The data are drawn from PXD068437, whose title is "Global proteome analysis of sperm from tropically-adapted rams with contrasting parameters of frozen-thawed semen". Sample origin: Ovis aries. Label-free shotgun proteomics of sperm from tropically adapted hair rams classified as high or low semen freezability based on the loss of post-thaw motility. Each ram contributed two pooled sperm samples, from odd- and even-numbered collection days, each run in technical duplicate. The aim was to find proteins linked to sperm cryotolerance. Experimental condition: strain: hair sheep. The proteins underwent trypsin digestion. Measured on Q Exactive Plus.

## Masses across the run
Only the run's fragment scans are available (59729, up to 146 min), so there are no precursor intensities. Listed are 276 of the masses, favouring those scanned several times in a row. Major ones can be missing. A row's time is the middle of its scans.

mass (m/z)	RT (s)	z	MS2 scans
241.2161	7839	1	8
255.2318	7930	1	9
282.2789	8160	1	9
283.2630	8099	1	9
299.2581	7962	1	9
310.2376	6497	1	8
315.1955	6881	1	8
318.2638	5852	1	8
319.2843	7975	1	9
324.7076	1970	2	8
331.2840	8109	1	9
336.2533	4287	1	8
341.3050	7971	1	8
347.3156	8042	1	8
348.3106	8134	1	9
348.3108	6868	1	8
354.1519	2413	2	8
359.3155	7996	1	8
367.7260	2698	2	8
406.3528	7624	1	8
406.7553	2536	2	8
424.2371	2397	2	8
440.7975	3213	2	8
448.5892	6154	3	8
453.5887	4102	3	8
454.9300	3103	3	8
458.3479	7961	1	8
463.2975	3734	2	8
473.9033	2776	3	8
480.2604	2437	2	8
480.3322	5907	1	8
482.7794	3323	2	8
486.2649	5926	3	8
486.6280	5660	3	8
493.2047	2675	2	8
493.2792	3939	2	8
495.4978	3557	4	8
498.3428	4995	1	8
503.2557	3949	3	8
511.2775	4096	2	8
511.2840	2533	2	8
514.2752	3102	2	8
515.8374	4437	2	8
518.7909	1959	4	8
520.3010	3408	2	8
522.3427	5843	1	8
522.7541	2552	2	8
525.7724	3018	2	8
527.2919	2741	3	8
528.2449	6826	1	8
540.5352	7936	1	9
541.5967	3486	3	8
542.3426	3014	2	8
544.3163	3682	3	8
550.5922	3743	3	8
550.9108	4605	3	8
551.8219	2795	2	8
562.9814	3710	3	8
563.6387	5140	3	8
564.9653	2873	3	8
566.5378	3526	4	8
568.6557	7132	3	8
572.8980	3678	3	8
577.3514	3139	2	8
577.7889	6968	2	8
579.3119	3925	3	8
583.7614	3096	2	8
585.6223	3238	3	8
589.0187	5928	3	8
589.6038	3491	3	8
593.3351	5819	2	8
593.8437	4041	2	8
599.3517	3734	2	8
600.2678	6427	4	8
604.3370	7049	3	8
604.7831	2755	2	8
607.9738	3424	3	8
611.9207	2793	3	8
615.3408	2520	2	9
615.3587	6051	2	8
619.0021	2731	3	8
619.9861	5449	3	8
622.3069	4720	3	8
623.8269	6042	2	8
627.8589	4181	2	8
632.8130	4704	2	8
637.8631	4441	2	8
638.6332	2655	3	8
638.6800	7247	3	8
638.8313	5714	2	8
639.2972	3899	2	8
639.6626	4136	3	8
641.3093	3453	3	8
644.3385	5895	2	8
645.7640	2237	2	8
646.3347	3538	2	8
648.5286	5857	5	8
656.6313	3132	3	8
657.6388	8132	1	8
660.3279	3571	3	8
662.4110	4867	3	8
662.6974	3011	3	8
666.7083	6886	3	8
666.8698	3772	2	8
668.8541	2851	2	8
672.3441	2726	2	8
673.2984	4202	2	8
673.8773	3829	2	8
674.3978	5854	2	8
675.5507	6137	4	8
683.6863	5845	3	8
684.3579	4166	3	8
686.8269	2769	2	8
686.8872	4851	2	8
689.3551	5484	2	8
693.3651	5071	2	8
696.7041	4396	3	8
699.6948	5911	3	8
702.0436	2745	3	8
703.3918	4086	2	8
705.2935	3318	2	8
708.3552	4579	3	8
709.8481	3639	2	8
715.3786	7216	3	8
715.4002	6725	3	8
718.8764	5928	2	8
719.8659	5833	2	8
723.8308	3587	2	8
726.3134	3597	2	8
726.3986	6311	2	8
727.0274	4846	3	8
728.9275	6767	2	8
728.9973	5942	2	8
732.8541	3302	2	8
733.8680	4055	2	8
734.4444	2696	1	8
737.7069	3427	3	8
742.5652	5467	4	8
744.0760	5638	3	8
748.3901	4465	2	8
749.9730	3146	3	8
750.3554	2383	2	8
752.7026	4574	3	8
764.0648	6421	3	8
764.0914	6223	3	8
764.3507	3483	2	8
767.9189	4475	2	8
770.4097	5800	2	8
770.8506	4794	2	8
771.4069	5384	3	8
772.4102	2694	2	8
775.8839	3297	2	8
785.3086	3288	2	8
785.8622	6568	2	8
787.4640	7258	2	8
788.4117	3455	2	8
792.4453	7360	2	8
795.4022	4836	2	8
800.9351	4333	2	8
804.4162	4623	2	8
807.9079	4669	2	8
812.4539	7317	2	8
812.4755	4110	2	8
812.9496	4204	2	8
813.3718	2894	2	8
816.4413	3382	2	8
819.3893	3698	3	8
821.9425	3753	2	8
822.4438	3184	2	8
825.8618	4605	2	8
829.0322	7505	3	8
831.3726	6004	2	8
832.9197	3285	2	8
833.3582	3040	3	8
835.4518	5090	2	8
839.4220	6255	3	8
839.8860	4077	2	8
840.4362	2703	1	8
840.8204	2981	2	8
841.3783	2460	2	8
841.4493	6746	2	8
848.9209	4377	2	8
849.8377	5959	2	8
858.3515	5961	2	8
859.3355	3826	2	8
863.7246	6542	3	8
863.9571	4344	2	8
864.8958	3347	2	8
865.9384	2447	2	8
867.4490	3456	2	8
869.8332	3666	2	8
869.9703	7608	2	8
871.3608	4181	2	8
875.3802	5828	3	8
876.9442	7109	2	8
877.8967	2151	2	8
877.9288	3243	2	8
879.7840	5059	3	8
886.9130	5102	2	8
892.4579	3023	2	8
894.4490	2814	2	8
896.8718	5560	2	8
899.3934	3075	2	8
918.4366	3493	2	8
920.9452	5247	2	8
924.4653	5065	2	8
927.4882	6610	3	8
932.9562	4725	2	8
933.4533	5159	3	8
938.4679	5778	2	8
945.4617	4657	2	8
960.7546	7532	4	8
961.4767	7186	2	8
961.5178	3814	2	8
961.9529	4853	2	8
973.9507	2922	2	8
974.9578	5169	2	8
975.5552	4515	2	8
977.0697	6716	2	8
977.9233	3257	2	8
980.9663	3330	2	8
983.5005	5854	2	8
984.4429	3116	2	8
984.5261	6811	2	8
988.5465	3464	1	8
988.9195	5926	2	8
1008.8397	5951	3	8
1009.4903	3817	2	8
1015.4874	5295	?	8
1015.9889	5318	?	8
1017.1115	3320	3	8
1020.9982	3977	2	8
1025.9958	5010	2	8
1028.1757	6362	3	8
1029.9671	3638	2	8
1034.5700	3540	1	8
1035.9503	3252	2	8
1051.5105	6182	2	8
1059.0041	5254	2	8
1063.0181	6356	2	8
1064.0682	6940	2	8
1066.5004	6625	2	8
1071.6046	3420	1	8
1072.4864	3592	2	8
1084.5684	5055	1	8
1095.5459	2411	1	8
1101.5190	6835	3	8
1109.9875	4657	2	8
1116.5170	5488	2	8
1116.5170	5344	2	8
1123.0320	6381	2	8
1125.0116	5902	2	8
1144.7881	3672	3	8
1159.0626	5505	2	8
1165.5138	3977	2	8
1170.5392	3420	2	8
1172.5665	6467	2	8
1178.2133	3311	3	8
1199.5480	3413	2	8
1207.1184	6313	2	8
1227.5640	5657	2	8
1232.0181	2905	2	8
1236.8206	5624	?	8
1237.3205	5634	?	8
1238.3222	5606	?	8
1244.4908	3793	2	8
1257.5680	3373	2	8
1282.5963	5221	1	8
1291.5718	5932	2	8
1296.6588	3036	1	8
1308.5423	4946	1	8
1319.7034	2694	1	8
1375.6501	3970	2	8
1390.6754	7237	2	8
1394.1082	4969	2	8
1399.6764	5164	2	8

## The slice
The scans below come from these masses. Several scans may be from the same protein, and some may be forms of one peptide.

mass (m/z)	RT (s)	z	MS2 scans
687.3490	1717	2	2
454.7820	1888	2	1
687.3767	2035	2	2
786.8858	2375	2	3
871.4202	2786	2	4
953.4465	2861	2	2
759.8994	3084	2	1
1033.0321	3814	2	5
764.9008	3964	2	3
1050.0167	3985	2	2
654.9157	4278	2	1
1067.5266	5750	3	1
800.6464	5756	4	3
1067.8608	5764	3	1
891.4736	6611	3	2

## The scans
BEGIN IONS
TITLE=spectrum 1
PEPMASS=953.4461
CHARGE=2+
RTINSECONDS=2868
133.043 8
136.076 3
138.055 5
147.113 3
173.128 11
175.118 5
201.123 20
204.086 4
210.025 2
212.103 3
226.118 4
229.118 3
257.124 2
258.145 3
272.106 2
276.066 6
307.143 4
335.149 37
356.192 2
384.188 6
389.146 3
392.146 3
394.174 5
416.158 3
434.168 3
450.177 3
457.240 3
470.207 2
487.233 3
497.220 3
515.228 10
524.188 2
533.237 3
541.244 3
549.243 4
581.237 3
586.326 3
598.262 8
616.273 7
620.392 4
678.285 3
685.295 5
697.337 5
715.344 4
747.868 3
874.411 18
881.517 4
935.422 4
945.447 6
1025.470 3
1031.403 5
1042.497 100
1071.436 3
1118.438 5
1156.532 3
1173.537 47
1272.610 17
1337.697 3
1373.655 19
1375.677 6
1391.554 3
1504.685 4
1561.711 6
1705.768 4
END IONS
Assigned peaks: 133.043 is Imm-C(cam); 173.128 is a2; 175.118 is y1; 201.123 is b2; 229.118 is internal VE; 258.145 is b3; 276.066 is internal DC(+57.02); 335.149 is y2; 384.188 is b5-H2O; 450.177 is y3; 515.228 is b6-H2O; 533.237 is b6; 549.243 is y4; 616.273 is b7-H2O; 678.285 is y5; 715.344 is b8-H2O; 874.411 is y7; 945.447 is y8; 1025.470 is y9-NH3; 1042.497 is y9; 1173.537 is y10; 1272.610 is y11; 1373.655 is y12; 1504.685 is y13; 1561.711 is y14; 1705.768 is y16
Possible identities:
1) TVGSGMTVMPAPVEVDC(+57.02)R (prob. 99%)
From: Uncharacterized protein (IQCN, A0AC11ESG5)

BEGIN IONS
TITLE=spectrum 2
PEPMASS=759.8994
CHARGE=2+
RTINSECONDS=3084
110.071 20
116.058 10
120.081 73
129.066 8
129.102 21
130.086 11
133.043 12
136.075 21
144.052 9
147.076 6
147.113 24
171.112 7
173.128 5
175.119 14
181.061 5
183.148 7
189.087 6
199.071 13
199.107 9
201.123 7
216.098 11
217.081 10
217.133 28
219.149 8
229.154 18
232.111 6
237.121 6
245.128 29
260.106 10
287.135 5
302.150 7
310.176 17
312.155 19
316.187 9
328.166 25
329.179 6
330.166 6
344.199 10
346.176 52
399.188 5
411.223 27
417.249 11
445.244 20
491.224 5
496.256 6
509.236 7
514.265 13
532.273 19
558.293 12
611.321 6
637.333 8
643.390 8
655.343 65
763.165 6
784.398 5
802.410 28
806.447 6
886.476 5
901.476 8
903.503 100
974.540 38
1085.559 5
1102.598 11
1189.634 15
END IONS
Assigned peaks: 136.075 is Imm-Y; 175.119 is y1; 189.087 is a2; 199.071 is b2-H2O; 217.081 is b2; 287.135 is internal SQA; 312.155 is b3-H2O; 329.179 is internal LSQ; 330.166 is b3; 399.188 is b4-H2O; 643.390 is y6; 806.447 is y7; 886.476 is y8-NH3; 903.503 is y8; 974.540 is y9; 1102.598 is y10; 1189.634 is y11
Possible identities:
1) ESLSQAPYGNLLAR (prob. 99%)
From: Uncharacterized protein (IQCN, A0AC11ESG5)

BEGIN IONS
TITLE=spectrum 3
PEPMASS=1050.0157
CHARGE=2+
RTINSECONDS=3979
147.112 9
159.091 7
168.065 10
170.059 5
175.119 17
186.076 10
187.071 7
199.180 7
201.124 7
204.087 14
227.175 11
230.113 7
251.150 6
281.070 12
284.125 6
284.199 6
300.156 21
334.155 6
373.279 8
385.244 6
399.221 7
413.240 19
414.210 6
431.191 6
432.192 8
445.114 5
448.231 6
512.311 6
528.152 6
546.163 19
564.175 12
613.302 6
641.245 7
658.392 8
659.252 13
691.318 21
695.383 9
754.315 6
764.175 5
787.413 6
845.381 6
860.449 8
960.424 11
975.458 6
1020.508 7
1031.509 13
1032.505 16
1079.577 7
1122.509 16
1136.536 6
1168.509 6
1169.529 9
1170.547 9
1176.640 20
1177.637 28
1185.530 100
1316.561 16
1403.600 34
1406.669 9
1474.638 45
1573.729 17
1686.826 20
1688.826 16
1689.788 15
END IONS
Assigned peaks: 175.119 is y1; 187.071 is internal GE; 199.180 is a2; 227.175 is b2; 284.199 is b3; 300.156 is internal LGE; 385.244 is a4; 399.221 is internal GELV; 413.240 is b4; 448.231 is y3; 691.318 is y5; 960.424 is y8; 1168.509 is y10-NH3; 1185.530 is y10; 1316.561 is y11; 1403.600 is y12; 1474.638 is y13; 1573.729 is y14
Possible identities:
1) ILGELVASMPQGPDNELC(+57.02)R (prob. 99%)
From: Uncharacterized protein (IQCN, A0AC11ESG5)

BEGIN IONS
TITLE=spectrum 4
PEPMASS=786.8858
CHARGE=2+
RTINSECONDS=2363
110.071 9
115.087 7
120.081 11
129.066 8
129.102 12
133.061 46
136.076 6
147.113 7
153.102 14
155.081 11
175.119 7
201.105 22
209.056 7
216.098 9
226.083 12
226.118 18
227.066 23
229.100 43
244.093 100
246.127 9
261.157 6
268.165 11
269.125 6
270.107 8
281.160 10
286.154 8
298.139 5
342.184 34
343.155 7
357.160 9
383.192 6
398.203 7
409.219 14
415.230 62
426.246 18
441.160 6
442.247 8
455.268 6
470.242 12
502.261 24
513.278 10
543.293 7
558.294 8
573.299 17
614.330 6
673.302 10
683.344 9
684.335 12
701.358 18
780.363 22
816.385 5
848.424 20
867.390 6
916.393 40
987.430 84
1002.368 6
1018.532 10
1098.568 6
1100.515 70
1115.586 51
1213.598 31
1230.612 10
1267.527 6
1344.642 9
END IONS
Assigned peaks: 120.081 is Imm-F; 129.102 is y1-H2O; 147.113 is y1; 155.081 is internal PG; 216.098 is a2; 226.083 is b2-H2O; 227.066 is b2-NH3; 244.093 is b2; 261.157 is y2; 268.165 is internal PGL; 269.125 is internal PGN; 270.107 is internal DPG; 383.192 is internal DPGL; 398.203 is y4-NH3; 415.230 is y4; 441.160 is b4-NH3; 502.261 is y5; 543.293 is internal PGLFQ; 558.294 is y11++; 573.299 is y6; 614.330 is internal PGLFQA; 683.344 is y7-H2O; 684.335 is y7-NH3; 701.358 is y7; 848.424 is y8; 1018.532 is y10; 1098.568 is y11-NH3; 1115.586 is y11; 1230.612 is y12
Possible identities:
1) DQVDPGLFQASPGNK (prob. 99%)
From: Uncharacterized protein (IQCN, A0AC11ESG5)
Another precursor seems to contribute: GAPMLLAENC(+57.02)SPGPR (2+, m/z 785.38): 129.066 is b2; 175.119 is y1; 226.118 is b3; 357.160 is b4; 426.246 is y4; 470.242 is b5; 513.278 is y5; 916.393 is y8; 987.430 is y9; 1100.515 is y10; 1213.598 is y11; 1344.642 is y12

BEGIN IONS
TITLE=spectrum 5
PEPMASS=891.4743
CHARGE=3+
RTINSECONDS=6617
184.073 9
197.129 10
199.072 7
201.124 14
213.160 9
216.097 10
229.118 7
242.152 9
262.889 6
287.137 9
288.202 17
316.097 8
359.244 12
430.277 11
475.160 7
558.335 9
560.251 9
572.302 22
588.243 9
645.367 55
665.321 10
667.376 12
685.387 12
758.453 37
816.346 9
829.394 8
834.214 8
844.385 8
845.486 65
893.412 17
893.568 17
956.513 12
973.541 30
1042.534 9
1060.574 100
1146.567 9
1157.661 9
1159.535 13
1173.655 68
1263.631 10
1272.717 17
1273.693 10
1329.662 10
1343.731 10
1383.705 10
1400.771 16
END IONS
Assigned peaks: 201.124 is internal LS; 213.160 is internal VL; 216.097 is internal SQ; 287.137 is internal SQA; 288.202 is y2; 359.244 is y3; 430.277 is y4; 475.160 is internal C(+57.02)QGE; 558.335 is y5; 572.302 is b6; 645.367 is y6; 667.376 is b7-H2O; 685.387 is b7; 758.453 is y7; 845.486 is y8; 956.513 is y9-NH3; 973.541 is y9; 1042.534 is y20-NH3++; 1060.574 is y10; 1159.535 is b11; 1173.655 is y11; 1272.717 is y12; 1400.771 is y14
Possible identities:
1) ATLSQALC(+57.02)QGELGAVLSQSLSQAALR (prob. 99%)
From: Uncharacterized protein (IQCN, A0AC11ESG5)

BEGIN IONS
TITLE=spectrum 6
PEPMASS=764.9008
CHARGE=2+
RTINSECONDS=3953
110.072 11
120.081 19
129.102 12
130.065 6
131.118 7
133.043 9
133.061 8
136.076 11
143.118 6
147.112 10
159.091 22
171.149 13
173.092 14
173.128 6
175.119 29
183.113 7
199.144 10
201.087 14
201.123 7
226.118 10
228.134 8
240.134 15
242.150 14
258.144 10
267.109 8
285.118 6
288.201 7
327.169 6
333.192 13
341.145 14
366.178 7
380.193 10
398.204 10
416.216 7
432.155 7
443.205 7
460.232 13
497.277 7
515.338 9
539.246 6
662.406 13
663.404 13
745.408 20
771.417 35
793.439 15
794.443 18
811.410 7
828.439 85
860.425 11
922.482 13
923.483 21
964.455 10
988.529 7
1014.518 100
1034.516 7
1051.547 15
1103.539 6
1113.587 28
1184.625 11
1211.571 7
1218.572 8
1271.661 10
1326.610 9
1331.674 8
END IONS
Assigned peaks: 159.091 is Imm-W; 173.128 is internal SL-CO; 175.119 is y1; 183.113 is internal SL-H2O; 201.123 is internal SL; 240.134 is b3-H2O; 258.144 is b3; 327.169 is b4-H2O; 398.204 is b5-H2O; 416.216 is b5; 443.205 is y4-NH3; 460.232 is y4; 771.417 is y7; 811.410 is y8-NH3; 828.439 is y8; 1014.518 is y9; 1113.587 is y10; 1184.625 is y11; 1271.661 is y12
Possible identities:
1) GSLSAVWGPTLGPMR (prob. 99%)
From: Uncharacterized protein (IQCN, A0AC11ESG5)
Another precursor seems to contribute: VVLDDKDYFLFR (2+, m/z 765.40): 199.144 is b2; 745.408 is y5; 860.425 is y6; 988.529 is y7; 1218.572 is y9

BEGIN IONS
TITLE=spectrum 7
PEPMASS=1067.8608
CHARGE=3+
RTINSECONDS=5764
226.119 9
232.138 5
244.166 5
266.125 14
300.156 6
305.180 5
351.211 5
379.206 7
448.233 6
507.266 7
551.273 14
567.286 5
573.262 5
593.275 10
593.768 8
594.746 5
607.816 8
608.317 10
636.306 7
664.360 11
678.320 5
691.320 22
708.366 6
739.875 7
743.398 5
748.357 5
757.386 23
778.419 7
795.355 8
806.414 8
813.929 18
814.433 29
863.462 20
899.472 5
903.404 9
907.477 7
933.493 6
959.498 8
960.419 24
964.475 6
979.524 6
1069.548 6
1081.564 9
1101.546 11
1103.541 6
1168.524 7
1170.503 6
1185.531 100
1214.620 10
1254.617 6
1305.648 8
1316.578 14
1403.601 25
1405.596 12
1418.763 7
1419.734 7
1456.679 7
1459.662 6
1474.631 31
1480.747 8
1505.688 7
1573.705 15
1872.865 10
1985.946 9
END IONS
Assigned peaks: 226.119 is internal PQ; 266.125 is b3; 300.156 is internal EGI; 351.211 is a4; 379.206 is b4; 448.233 is y3; 507.266 is b5; 551.273 is b11++; 593.275 is y10++; 607.816 is b12++; 608.317 is a6; 636.306 is b6; 664.360 is b13++; 691.320 is y5; 757.386 is b15++; 778.419 is a8; 806.414 is b8; 813.929 is b16++; 814.433 is b16++ iso1; 863.462 is b17++; 903.404 is y7; 907.477 is b9; 933.493 is b19-H2O++; 960.419 is y8; 964.475 is b10; 1101.546 is b11; 1168.524 is y10-NH3; 1185.531 is y10; 1214.620 is b12; 1316.578 is y11; 1403.601 is y12; 1474.631 is y13; 1573.705 is y14; 1872.865 is y17; 1985.946 is y18
Possible identities:
1) AHGLQEGITGHILGELVASMPQGPDNELC(+57.02)R isolated at M+2 (prob. 99%)
From: Uncharacterized protein (IQCN, A0AC11ESG5)

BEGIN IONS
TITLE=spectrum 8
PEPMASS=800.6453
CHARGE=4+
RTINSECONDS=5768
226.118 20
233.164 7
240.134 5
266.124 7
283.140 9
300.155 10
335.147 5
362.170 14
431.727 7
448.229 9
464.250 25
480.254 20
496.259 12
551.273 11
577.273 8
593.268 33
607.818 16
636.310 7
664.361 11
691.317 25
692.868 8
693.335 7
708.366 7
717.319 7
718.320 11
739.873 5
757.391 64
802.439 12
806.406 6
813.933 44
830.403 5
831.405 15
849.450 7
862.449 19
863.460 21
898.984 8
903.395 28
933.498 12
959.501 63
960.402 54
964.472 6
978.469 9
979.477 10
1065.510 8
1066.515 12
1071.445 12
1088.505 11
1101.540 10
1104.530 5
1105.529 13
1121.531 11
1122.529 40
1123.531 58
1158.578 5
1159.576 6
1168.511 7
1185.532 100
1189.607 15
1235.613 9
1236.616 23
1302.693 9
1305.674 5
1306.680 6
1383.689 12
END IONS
Relative to scan 3, the neutral mass is about 1100.54 Da heavier. The peaks in common include scan 3's y3, y5 and y10.
Assigned peaks: 226.118 is internal PQ; 266.124 is b3; 283.140 is internal PQG; 300.155 is internal EGI; 335.147 is y2; 448.229 is y3; 551.273 is b11++; 577.273 is y4; 593.268 is y10++; 607.818 is b12++; 636.310 is b6; 664.361 is b13++; 691.317 is y5; 692.868 is b14++; 693.335 is b7; 757.391 is b15++; 806.406 is b8; 813.933 is b16++; 863.460 is b17++; 898.984 is b18++; 903.395 is y7; 933.498 is b19-H2O++; 960.402 is y8; 964.472 is b10; 1071.445 is y9-NH3; 1101.540 is b11; 1168.511 is y10-NH3; 1185.532 is y10
Possible identities:
1) AHGLQEGITGHILGELVASMPQGPDNELC(+57.02)R (prob. 99%)
From: Uncharacterized protein (IQCN, A0AC11ESG5)

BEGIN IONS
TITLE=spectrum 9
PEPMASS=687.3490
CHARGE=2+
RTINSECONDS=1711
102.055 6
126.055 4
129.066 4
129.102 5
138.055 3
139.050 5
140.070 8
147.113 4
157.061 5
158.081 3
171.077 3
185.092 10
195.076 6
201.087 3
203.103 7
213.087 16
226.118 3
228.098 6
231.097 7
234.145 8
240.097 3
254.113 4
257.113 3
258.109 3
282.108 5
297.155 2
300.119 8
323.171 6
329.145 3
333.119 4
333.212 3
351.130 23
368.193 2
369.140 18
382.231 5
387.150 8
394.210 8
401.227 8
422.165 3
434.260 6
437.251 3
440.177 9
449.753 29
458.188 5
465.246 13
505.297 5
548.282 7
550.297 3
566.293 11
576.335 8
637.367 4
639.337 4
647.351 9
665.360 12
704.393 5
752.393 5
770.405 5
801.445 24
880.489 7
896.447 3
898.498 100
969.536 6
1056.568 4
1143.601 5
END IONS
Assigned peaks: 102.055 is a1; 129.102 is y1-H2O; 147.113 is y1; 203.103 is a2; 213.087 is b2-H2O; 226.118 is internal PQ; 231.097 is b2; 234.145 is y2; 297.155 is internal PQA; 300.119 is b3-H2O; 323.171 is internal PPQ; 333.212 is y3; 368.193 is internal PQAA; 387.150 is b4-H2O; 394.210 is internal APPQ; 401.227 is y8++; 434.260 is y4; 449.753 is y9++; 458.188 is b5-H2O; 465.246 is internal PPQAA; 505.297 is y5; 566.293 is internal PPQAAT; 576.335 is y6; 704.393 is y7; 801.445 is y8; 880.489 is y9-H2O; 898.498 is y9; 969.536 is y10; 1056.568 is y11; 1143.601 is y12
Possible identities:
1) ETSSAPPQAATVSK (prob. 99%)
From: Uncharacterized protein (IQCN, A0AC11ESG5)

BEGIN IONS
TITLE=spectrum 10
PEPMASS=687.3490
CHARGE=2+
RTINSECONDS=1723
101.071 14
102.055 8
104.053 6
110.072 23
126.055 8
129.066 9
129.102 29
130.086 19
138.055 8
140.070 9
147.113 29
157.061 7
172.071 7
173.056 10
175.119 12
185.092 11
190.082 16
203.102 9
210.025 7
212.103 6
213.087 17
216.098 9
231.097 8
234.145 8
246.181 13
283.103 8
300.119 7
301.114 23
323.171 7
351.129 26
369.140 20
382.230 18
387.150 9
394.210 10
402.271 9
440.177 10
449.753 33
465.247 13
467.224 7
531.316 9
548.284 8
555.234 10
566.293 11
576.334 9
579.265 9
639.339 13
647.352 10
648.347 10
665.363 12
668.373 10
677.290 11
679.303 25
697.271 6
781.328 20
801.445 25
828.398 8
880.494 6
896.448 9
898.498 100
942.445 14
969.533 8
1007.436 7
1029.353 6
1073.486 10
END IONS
The same precursor as scan 9 and at about the same time. Recurring here: that scan's b2, y1, y2, y6, y8, y9, y9++ and y10.
Assigned peaks: 101.071 is Imm-Q; 102.055 is a1; 129.102 is y1-H2O; 130.086 is y1-NH3; 147.113 is y1; 203.102 is a2; 213.087 is b2-H2O; 231.097 is b2; 234.145 is y2; 300.119 is b3-H2O; 323.171 is internal PPQ; 387.150 is b4-H2O; 394.210 is internal APPQ; 449.753 is y9++; 465.247 is internal PPQAA; 555.234 is b6-H2O; 566.293 is internal PPQAAT; 576.334 is y6; 781.328 is b8-NH3; 801.445 is y8; 880.494 is y9-H2O; 898.498 is y9; 969.533 is y10
Possible identities:
1) ETSSAPPQAATVSK (prob. 99%)
From: Uncharacterized protein (IQCN, A0AC11ESG5)

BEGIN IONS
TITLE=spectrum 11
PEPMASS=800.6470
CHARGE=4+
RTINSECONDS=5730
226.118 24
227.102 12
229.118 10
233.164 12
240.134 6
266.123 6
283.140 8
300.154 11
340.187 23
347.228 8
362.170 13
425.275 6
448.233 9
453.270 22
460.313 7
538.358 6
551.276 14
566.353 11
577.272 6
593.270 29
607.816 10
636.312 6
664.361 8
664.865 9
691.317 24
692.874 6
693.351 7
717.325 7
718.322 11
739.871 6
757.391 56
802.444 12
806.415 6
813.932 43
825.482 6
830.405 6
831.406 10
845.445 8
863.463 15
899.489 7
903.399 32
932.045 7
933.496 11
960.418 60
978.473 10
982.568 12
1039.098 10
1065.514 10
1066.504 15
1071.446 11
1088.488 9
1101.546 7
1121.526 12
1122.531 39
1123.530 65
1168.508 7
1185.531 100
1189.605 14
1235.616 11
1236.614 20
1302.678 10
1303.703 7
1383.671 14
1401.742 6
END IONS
The same precursor as scan 8. Recurring here: scan 8's b17++, y3, y4, y5, y7, y8, y10 and y10++.
Assigned peaks: 226.118 is internal PQ; 266.123 is b3; 283.140 is internal PQG; 300.154 is internal EGI; 448.233 is y3; 551.276 is b11++; 577.272 is y4; 593.270 is y10++; 607.816 is b12++; 636.312 is b6; 664.361 is b13++; 664.865 is b13++ iso1; 691.317 is y5; 692.874 is b14++; 757.391 is b15++; 806.415 is b8; 813.932 is b16++; 863.463 is b17++; 903.399 is y7; 933.496 is b19-H2O++; 960.418 is y8; 1071.446 is y9-NH3; 1088.488 is y9; 1101.546 is b11; 1168.508 is y10-NH3; 1185.531 is y10
Possible identities:
1) AHGLQEGITGHILGELVASMPQGPDNELC(+57.02)R (prob. 99%)
From: Uncharacterized protein (IQCN, A0AC11ESG5)

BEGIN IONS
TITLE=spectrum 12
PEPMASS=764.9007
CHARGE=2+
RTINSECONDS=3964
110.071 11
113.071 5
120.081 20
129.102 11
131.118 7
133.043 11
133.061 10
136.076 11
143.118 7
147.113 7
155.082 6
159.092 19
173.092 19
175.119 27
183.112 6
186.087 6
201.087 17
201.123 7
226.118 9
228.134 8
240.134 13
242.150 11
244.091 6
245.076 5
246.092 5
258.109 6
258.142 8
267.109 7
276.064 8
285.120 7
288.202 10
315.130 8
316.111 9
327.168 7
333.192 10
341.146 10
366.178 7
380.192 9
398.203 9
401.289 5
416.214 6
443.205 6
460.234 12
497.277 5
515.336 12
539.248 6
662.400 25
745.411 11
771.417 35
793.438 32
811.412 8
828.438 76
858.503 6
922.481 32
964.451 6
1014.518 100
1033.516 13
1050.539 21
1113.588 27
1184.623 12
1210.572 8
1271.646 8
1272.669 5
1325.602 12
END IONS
Same precursor as scan 6 and at about the same time. Shared peaks include scan 6's y1, y4, y7, y8, y9, y10, y11 and y12.
Assigned peaks: 155.082 is internal GP; 159.092 is Imm-W; 175.119 is y1; 183.112 is internal SL-H2O; 201.123 is internal SL; 240.134 is b3-H2O; 258.142 is b3; 327.168 is b4-H2O; 398.203 is b5-H2O; 416.214 is b5; 443.205 is y4-NH3; 460.234 is y4; 771.417 is y7; 811.412 is y8-NH3; 828.438 is y8; 1014.518 is y9; 1113.588 is y10; 1184.623 is y11; 1271.646 is y12
Possible identities:
1) GSLSAVWGPTLGPMR (prob. 99%)
From: Uncharacterized protein (IQCN, A0AC11ESG5)

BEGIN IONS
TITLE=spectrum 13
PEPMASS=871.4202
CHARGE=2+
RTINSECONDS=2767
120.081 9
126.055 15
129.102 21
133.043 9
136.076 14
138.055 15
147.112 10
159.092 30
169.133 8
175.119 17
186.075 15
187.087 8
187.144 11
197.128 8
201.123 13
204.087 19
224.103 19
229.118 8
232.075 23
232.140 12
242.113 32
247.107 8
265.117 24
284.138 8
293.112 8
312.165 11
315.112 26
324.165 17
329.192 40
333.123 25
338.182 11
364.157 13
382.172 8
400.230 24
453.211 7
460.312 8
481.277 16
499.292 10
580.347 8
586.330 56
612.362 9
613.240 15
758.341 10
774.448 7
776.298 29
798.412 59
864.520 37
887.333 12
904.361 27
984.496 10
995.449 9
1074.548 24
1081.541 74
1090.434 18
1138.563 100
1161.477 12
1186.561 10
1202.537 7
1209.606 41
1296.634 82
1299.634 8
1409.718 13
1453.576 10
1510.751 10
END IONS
Assigned peaks: 133.043 is Imm-C(cam); 159.092 is Imm-W; 175.119 is y1; 201.123 is internal IS; 232.075 is b2; 232.140 is y2; 284.138 is internal PW; 312.165 is y3-NH3; 315.112 is b3-H2O; 329.192 is y3; 333.123 is b3; 400.230 is y4; 586.330 is y6; 798.412 is y8; 984.496 is y9; 1081.541 is y10; 1138.563 is y11; 1209.606 is y12; 1296.634 is y13; 1409.718 is y14; 1510.751 is y15
Possible identities:
1) AC(+57.02)TISAGPWPDSVAPGR (prob. 99%)
From: Uncharacterized protein (IQCN, A0AC11ESG5)

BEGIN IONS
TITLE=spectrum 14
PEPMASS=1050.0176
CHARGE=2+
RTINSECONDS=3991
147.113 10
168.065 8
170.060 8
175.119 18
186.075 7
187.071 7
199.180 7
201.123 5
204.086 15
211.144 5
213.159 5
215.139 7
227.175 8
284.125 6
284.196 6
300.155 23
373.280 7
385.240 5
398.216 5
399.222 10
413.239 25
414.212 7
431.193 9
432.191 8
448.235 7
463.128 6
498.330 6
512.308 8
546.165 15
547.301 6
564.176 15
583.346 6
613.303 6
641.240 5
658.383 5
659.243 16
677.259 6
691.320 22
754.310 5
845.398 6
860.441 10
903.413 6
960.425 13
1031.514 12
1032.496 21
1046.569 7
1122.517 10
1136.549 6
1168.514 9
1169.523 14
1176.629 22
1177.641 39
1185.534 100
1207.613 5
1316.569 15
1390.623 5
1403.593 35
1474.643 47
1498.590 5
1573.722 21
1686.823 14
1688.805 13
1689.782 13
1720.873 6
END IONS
The same precursor as scan 3 and at about the same time. The peaks in common include that scan's y3, y5, y8, y10, y11, y12, y13 and y14.
Assigned peaks: 175.119 is y1; 187.071 is internal GE; 199.180 is a2; 213.159 is internal LV; 227.175 is b2; 284.196 is b3; 300.155 is internal LGE; 399.222 is internal GELV; 413.239 is b4; 448.235 is y3; 691.320 is y5; 903.413 is y7; 960.425 is y8; 1168.514 is y10-NH3; 1185.534 is y10; 1316.569 is y11; 1403.593 is y12; 1474.643 is y13; 1573.722 is y14; 1686.823 is y15
Possible identities:
1) ILGELVASMPQGPDNELC(+57.02)R (prob. 99%)
From: Uncharacterized protein (IQCN, A0AC11ESG5)

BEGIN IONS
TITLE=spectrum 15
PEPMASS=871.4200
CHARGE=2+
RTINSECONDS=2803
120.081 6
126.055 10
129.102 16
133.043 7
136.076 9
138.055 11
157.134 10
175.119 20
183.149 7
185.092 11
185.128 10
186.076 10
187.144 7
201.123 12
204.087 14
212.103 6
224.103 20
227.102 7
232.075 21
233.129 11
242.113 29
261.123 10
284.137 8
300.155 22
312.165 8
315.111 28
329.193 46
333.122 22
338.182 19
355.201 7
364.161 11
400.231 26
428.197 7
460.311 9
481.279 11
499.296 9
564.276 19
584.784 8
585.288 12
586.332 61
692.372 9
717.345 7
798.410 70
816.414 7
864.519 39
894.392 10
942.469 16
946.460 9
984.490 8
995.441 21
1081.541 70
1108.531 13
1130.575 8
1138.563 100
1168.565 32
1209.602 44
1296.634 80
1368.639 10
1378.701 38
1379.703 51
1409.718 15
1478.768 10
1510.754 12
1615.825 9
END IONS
Same precursor as scan 13. The peaks in common include that scan's y8, y9, y10, y11, y12, y13, y14 and y15.
Assigned peaks: 133.043 is Imm-C(cam); 175.119 is y1; 201.123 is internal IS; 232.075 is b2; 284.137 is internal PW; 312.165 is y3-NH3; 315.111 is b3-H2O; 329.193 is y3; 333.122 is b3; 400.231 is y4; 428.197 is b4-H2O; 499.296 is y5; 586.332 is y6; 798.410 is y8; 984.490 is y9; 1081.541 is y10; 1138.563 is y11; 1209.602 is y12; 1296.634 is y13; 1409.718 is y14; 1510.754 is y15
Possible identities:
1) AC(+57.02)TISAGPWPDSVAPGR (prob. 99%)
From: Uncharacterized protein (IQCN, A0AC11ESG5)

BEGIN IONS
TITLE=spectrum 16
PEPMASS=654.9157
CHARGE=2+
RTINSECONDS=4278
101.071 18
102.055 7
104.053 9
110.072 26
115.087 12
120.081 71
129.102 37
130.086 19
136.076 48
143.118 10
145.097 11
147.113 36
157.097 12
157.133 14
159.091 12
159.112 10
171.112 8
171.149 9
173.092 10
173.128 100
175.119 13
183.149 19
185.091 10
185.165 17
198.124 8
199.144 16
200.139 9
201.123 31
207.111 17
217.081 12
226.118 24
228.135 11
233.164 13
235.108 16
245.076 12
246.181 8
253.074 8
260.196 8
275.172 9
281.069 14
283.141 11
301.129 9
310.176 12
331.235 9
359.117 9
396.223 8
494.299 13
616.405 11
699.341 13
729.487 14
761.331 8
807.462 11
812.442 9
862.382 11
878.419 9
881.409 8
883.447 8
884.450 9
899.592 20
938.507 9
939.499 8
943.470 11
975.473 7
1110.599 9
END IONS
Assigned peaks: 101.071 is Imm-Q; 129.102 is y1-H2O; 130.086 is y1-NH3; 147.113 is y1; 157.133 is a2; 246.181 is y2; 616.405 is y6; 729.487 is y7; 899.592 is y9
Possible identities:
1) ALPQGILGTVLVK (prob. 90%)
From: Uncharacterized protein (IQCN, A0AC11ESG5)
Another precursor seems to contribute: TVTAMDVVYALK (2+, m/z 655.85): 201.123 is b2; 260.196 is y2; 331.235 is y3; 494.299 is y4; 807.462 is y7; 938.507 is y8

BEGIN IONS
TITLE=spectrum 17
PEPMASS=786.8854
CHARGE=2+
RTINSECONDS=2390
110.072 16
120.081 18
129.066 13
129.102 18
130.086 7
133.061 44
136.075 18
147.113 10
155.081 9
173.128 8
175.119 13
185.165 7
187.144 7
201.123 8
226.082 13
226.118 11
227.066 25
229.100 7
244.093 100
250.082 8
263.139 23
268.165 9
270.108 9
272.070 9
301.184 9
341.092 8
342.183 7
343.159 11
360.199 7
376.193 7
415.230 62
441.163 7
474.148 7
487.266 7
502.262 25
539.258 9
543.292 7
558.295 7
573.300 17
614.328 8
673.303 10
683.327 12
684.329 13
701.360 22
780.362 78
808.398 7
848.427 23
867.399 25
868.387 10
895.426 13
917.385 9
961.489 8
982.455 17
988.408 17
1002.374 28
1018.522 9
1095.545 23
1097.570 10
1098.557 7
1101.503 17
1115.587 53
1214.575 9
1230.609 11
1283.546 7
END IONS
The same precursor as scan 4 and at about the same time. Shared peaks include that scan's y4, y5, y6, y7, y8, y11, y11++ and y12.
Assigned peaks: 120.081 is Imm-F; 129.102 is y1-H2O; 130.086 is y1-NH3; 147.113 is y1; 155.081 is internal PG; 226.082 is b2-H2O; 227.066 is b2-NH3; 244.093 is b2; 268.165 is internal PGL; 270.108 is internal DPG; 343.159 is b3; 415.230 is y4; 441.163 is b4-NH3; 502.262 is y5; 543.292 is internal PGLFQ; 558.295 is y11++; 573.300 is y6; 614.328 is internal PGLFQA; 684.329 is y7-NH3; 701.360 is y7; 848.427 is y8; 982.455 is b9-H2O; 1097.570 is y11-H2O; 1098.557 is y11-NH3; 1115.587 is y11; 1230.609 is y12
Possible identities:
1) DQVDPGLFQASPGNK (prob. 99%)
From: Uncharacterized protein (IQCN, A0AC11ESG5)

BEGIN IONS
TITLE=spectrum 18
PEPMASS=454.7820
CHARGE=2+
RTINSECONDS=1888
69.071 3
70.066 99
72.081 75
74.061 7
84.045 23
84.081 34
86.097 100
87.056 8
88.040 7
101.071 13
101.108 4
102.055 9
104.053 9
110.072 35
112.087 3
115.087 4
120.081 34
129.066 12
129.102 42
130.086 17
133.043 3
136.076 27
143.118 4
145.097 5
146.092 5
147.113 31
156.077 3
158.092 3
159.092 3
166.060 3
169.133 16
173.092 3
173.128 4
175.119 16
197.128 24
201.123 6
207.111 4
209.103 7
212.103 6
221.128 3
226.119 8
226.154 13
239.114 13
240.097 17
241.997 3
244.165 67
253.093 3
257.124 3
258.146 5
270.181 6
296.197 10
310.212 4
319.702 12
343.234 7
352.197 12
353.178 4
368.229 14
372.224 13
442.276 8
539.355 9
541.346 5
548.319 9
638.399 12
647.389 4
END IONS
Assigned peaks: 70.066 is Imm-P; 72.081 is Imm-V; 84.045 is Imm-Q-NH3; 84.081 is Imm-K-NH3; 86.097 is Imm-L/I; 101.071 is a1; 101.108 is Imm-K; 129.102 is y1-H2O; 130.086 is y1-NH3; 147.113 is y1; 169.133 is internal PV-CO; 197.128 is internal PV; 226.154 is y2-H2O; 239.114 is b2-H2O; 240.097 is b2-NH3; 244.165 is y2; 257.124 is b2; 270.181 is y5++; 296.197 is internal PVV; 310.212 is internal LPV; 343.234 is y3; 352.197 is b3-H2O; 353.178 is b3-NH3; 539.355 is y5; 548.319 is b5-H2O; 647.389 is b6-H2O
Possible identities:
1) QQLPVVPK (prob. 98%)
From: Uncharacterized protein (IQCN, A0AC11ESG5)

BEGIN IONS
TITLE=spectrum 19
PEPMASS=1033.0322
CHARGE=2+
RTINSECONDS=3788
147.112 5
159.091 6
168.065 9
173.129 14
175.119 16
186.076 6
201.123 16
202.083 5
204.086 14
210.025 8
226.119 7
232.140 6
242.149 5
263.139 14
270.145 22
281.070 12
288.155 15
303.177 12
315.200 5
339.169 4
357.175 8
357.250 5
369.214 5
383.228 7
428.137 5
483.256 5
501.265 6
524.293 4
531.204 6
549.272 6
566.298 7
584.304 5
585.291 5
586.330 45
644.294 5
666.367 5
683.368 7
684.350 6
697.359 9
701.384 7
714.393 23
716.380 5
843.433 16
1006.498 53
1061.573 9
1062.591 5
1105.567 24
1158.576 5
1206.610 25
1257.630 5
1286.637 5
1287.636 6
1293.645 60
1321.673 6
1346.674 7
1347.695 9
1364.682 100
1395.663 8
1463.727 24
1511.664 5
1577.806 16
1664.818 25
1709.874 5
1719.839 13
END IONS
Assigned peaks: 173.129 is a2; 175.119 is y1; 201.123 is b2; 202.083 is internal SN; 226.119 is internal QP; 232.140 is y2; 263.139 is internal VY; 270.145 is b3-H2O; 288.155 is b3; 303.177 is y3; 383.228 is b4-H2O; 584.304 is b6-H2O; 585.291 is b6-NH3; 586.330 is y6; 683.368 is b7-H2O; 684.350 is b7-NH3; 697.359 is y7-NH3; 701.384 is b7; 714.393 is y7; 843.433 is y8; 1006.498 is y9; 1105.567 is y10; 1206.610 is y11; 1293.645 is y12; 1346.674 is y13-H2O; 1364.682 is y13; 1577.806 is y15; 1664.818 is y16
Possible identities:
1) SLSLSNVASTVYEQPSVAGR (prob. 99%)
From: Uncharacterized protein (IQCN, A0AC11ESG5)

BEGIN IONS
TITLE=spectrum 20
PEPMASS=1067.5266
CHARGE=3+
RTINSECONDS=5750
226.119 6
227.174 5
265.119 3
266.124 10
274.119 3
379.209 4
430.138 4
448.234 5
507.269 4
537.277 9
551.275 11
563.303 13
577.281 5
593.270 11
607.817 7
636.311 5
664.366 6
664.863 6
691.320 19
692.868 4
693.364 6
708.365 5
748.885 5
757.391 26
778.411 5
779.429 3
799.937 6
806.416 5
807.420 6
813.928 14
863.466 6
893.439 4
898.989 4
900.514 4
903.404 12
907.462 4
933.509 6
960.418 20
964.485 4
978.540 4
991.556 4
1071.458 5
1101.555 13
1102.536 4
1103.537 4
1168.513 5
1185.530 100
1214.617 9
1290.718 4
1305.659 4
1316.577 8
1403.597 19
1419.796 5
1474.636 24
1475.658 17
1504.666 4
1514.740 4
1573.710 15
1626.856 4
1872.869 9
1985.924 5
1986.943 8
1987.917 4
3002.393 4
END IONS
Assigned peaks: 226.119 is internal PQ; 227.174 is internal IL; 266.124 is b3; 379.209 is b4; 448.234 is y3; 507.269 is b5; 551.275 is b11++; 577.281 is y4; 593.270 is y10++; 607.817 is b12++; 636.311 is b6; 664.366 is b13++; 664.863 is b13++ iso1; 691.320 is y5; 692.868 is b14++; 693.364 is b14++ iso1; 748.885 is b15-NH3++; 757.391 is b15++; 806.416 is b8; 807.420 is b8 iso1; 813.928 is b16++; 863.466 is b17++; 898.989 is b18++; 903.404 is y7; 907.462 is b9; 933.509 is b19-H2O++; 960.418 is y8; 964.485 is b10; 1071.458 is y9-NH3; 1101.555 is b11; 1168.513 is y10-NH3; 1185.530 is y10; 1214.617 is b12; 1316.577 is y11; 1403.597 is y12; 1474.636 is y13; 1573.710 is y14; 1626.856 is b16; 1872.869 is y17; 1985.924 is y18; 1986.943 is y18 iso1
Possible identities:
1) AHGLQEGITGHILGELVASMPQGPDNELC(+57.02)R isolated at M+1 (prob. 99%)
From: Uncharacterized protein (IQCN, A0AC11ESG5)

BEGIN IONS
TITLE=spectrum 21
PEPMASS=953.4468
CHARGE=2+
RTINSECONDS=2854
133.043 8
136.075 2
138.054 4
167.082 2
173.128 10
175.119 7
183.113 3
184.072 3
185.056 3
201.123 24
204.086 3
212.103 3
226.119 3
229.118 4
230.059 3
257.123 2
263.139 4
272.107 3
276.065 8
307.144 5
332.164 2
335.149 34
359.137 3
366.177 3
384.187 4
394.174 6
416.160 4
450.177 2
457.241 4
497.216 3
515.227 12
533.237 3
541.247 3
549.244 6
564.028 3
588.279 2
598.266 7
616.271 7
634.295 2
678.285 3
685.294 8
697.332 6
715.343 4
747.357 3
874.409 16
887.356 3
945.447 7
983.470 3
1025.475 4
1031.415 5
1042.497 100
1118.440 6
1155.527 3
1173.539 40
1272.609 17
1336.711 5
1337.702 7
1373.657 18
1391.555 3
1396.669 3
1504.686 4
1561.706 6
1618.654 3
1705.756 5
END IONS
The same precursor as scan 1 and at about the same time. Shared peaks include scan 1's y8, y9, y10, y11, y12, y13, y14 and y16.
Assigned peaks: 133.043 is Imm-C(cam); 173.128 is a2; 175.119 is y1; 183.113 is b2-H2O; 201.123 is b2; 229.118 is internal VE; 276.065 is internal DC(+57.02); 332.164 is internal MTV; 335.149 is y2; 384.187 is b5-H2O; 450.177 is y3; 515.227 is b6-H2O; 533.237 is b6; 549.244 is y4; 616.271 is b7-H2O; 678.285 is y5; 715.343 is b8-H2O; 874.409 is y7; 945.447 is y8; 1025.475 is y9-NH3; 1042.497 is y9; 1155.527 is y10-H2O; 1173.539 is y10; 1272.609 is y11; 1373.657 is y12; 1504.686 is y13; 1561.706 is y14; 1705.756 is y16
Possible identities:
1) TVGSGMTVMPAPVEVDC(+57.02)R (prob. 99%)
From: Uncharacterized protein (IQCN, A0AC11ESG5)

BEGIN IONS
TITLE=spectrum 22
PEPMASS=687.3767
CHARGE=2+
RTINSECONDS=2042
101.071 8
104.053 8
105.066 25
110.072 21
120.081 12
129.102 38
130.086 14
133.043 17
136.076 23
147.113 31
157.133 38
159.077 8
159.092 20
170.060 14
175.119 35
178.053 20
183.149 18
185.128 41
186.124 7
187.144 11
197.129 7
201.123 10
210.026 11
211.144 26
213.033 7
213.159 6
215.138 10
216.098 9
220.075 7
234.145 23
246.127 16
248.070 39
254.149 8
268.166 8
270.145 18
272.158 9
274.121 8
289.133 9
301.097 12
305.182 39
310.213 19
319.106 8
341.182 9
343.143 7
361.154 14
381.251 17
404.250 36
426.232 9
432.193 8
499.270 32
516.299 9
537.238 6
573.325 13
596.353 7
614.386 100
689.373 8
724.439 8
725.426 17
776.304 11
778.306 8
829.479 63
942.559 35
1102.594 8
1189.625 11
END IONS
Assigned peaks: 101.071 is Imm-Q; 129.102 is y1-H2O; 130.086 is y1-NH3; 133.043 is Imm-C(cam); 147.113 is y1; 157.133 is a2; 159.077 is internal AS; 183.149 is internal PI-CO; 185.128 is b2; 201.123 is internal LS; 211.144 is internal PI; 213.159 is internal IV; 216.098 is internal SQ; 220.075 is internal SC(+57.02)-CO; 234.145 is y2; 246.127 is internal C(+57.02)L-CO; 248.070 is internal SC(+57.02); 254.149 is b3-H2O; 272.158 is b3; 274.121 is internal C(+57.02)L; 301.097 is internal ASC(+57.02)-H2O; 305.182 is y3; 310.213 is internal PIV; 319.106 is internal ASC(+57.02); 343.143 is internal SC(+57.02)L-H2O; 361.154 is internal SC(+57.02)L; 381.251 is internal PIVA; 404.250 is y4; 426.232 is internal LSQP; 432.193 is b4; 614.386 is y6; 724.439 is y7-H2O; 725.426 is y7-NH3; 829.479 is y8; 942.559 is y9; 1102.594 is y10; 1189.625 is y11
Possible identities:
1) LASC(+57.02)LSQPIVASK (prob. 99%)
From: Uncharacterized protein (IQCN, A0AC11ESG5)

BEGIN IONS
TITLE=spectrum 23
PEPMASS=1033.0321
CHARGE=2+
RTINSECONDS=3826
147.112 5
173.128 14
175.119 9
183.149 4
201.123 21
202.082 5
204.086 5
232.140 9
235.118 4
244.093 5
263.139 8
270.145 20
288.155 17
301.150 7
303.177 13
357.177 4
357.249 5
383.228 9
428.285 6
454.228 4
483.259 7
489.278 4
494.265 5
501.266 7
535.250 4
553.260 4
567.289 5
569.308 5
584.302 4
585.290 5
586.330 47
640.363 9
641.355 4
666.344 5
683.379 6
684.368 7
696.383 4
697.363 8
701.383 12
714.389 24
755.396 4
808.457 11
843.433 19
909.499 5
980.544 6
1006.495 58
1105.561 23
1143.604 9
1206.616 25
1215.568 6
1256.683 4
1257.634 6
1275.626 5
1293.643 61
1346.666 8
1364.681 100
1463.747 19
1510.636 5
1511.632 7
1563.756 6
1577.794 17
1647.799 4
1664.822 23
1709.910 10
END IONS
The same precursor as scan 19. Shared peaks include scan 19's y8, y9, y10, y11, y12, y13, y15 and y16.
Assigned peaks: 173.128 is a2; 175.119 is y1; 201.123 is b2; 202.082 is internal SN; 232.140 is y2; 263.139 is internal VY; 270.145 is b3-H2O; 288.155 is b3; 301.150 is internal SNV; 303.177 is y3; 383.228 is b4-H2O; 489.278 is y5; 569.308 is y6-NH3; 584.302 is b6-H2O; 585.290 is b6-NH3; 586.330 is y6; 696.383 is y7-H2O; 697.363 is y7-NH3; 701.383 is b7; 714.389 is y7; 755.396 is b8-NH3; 843.433 is y8; 1006.495 is y9; 1105.561 is y10; 1206.616 is y11; 1275.626 is y12-H2O; 1293.643 is y12; 1346.666 is y13-H2O; 1364.681 is y13; 1463.747 is y14; 1577.794 is y15; 1647.799 is y16-NH3; 1664.822 is y16
Possible identities:
1) SLSLSNVASTVYEQPSVAGR (prob. 99%)
From: Uncharacterized protein (IQCN, A0AC11ESG5)

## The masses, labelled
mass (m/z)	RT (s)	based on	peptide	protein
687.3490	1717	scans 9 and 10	ETSSAPPQAATVSK	IQCN
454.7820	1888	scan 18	QQLPVVPK	IQCN
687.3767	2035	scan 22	LASC(+57.02)LSQPIVASK	IQCN
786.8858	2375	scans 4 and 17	DQVDPGLFQASPGNK	IQCN
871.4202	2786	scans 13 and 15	AC(+57.02)TISAGPWPDSVAPGR	IQCN
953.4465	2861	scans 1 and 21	TVGSGMTVMPAPVEVDC(+57.02)R	IQCN
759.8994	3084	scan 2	ESLSQAPYGNLLAR	IQCN
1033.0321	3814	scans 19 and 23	SLSLSNVASTVYEQPSVAGR	IQCN
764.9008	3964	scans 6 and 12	GSLSAVWGPTLGPMR	IQCN
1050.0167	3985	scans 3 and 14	ILGELVASMPQGPDNELC(+57.02)R	IQCN
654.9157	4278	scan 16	ALPQGILGTVLVK	IQCN
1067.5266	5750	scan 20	AHGLQEGITGHILGELVASMPQGPDNELC(+57.02)R isolated at M+1	IQCN
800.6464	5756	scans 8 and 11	AHGLQEGITGHILGELVASMPQGPDNELC(+57.02)R	IQCN
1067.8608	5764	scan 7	AHGLQEGITGHILGELVASMPQGPDNELC(+57.02)R isolated at M+2	IQCN
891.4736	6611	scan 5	ATLSQALC(+57.02)QGELGAVLSQSLSQAALR	IQCN

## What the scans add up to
- Scans 1, 2, 3, 4, 5, 6, 7, 8, 9, 10, 11, 12, 13, 14, 15, 16, 17, 18, 19, 20, 21, 22 and 23: 13 peptides of Uncharacterized protein (IQCN, A0AC11ESG5). These scans cover residues 1088-1100, 1142-1167, 1179-1211, 1443-1450, 1474-1487, 1495-1511, 1519-1533, 1558-1587 and 1725-1771 of its 3692 residues.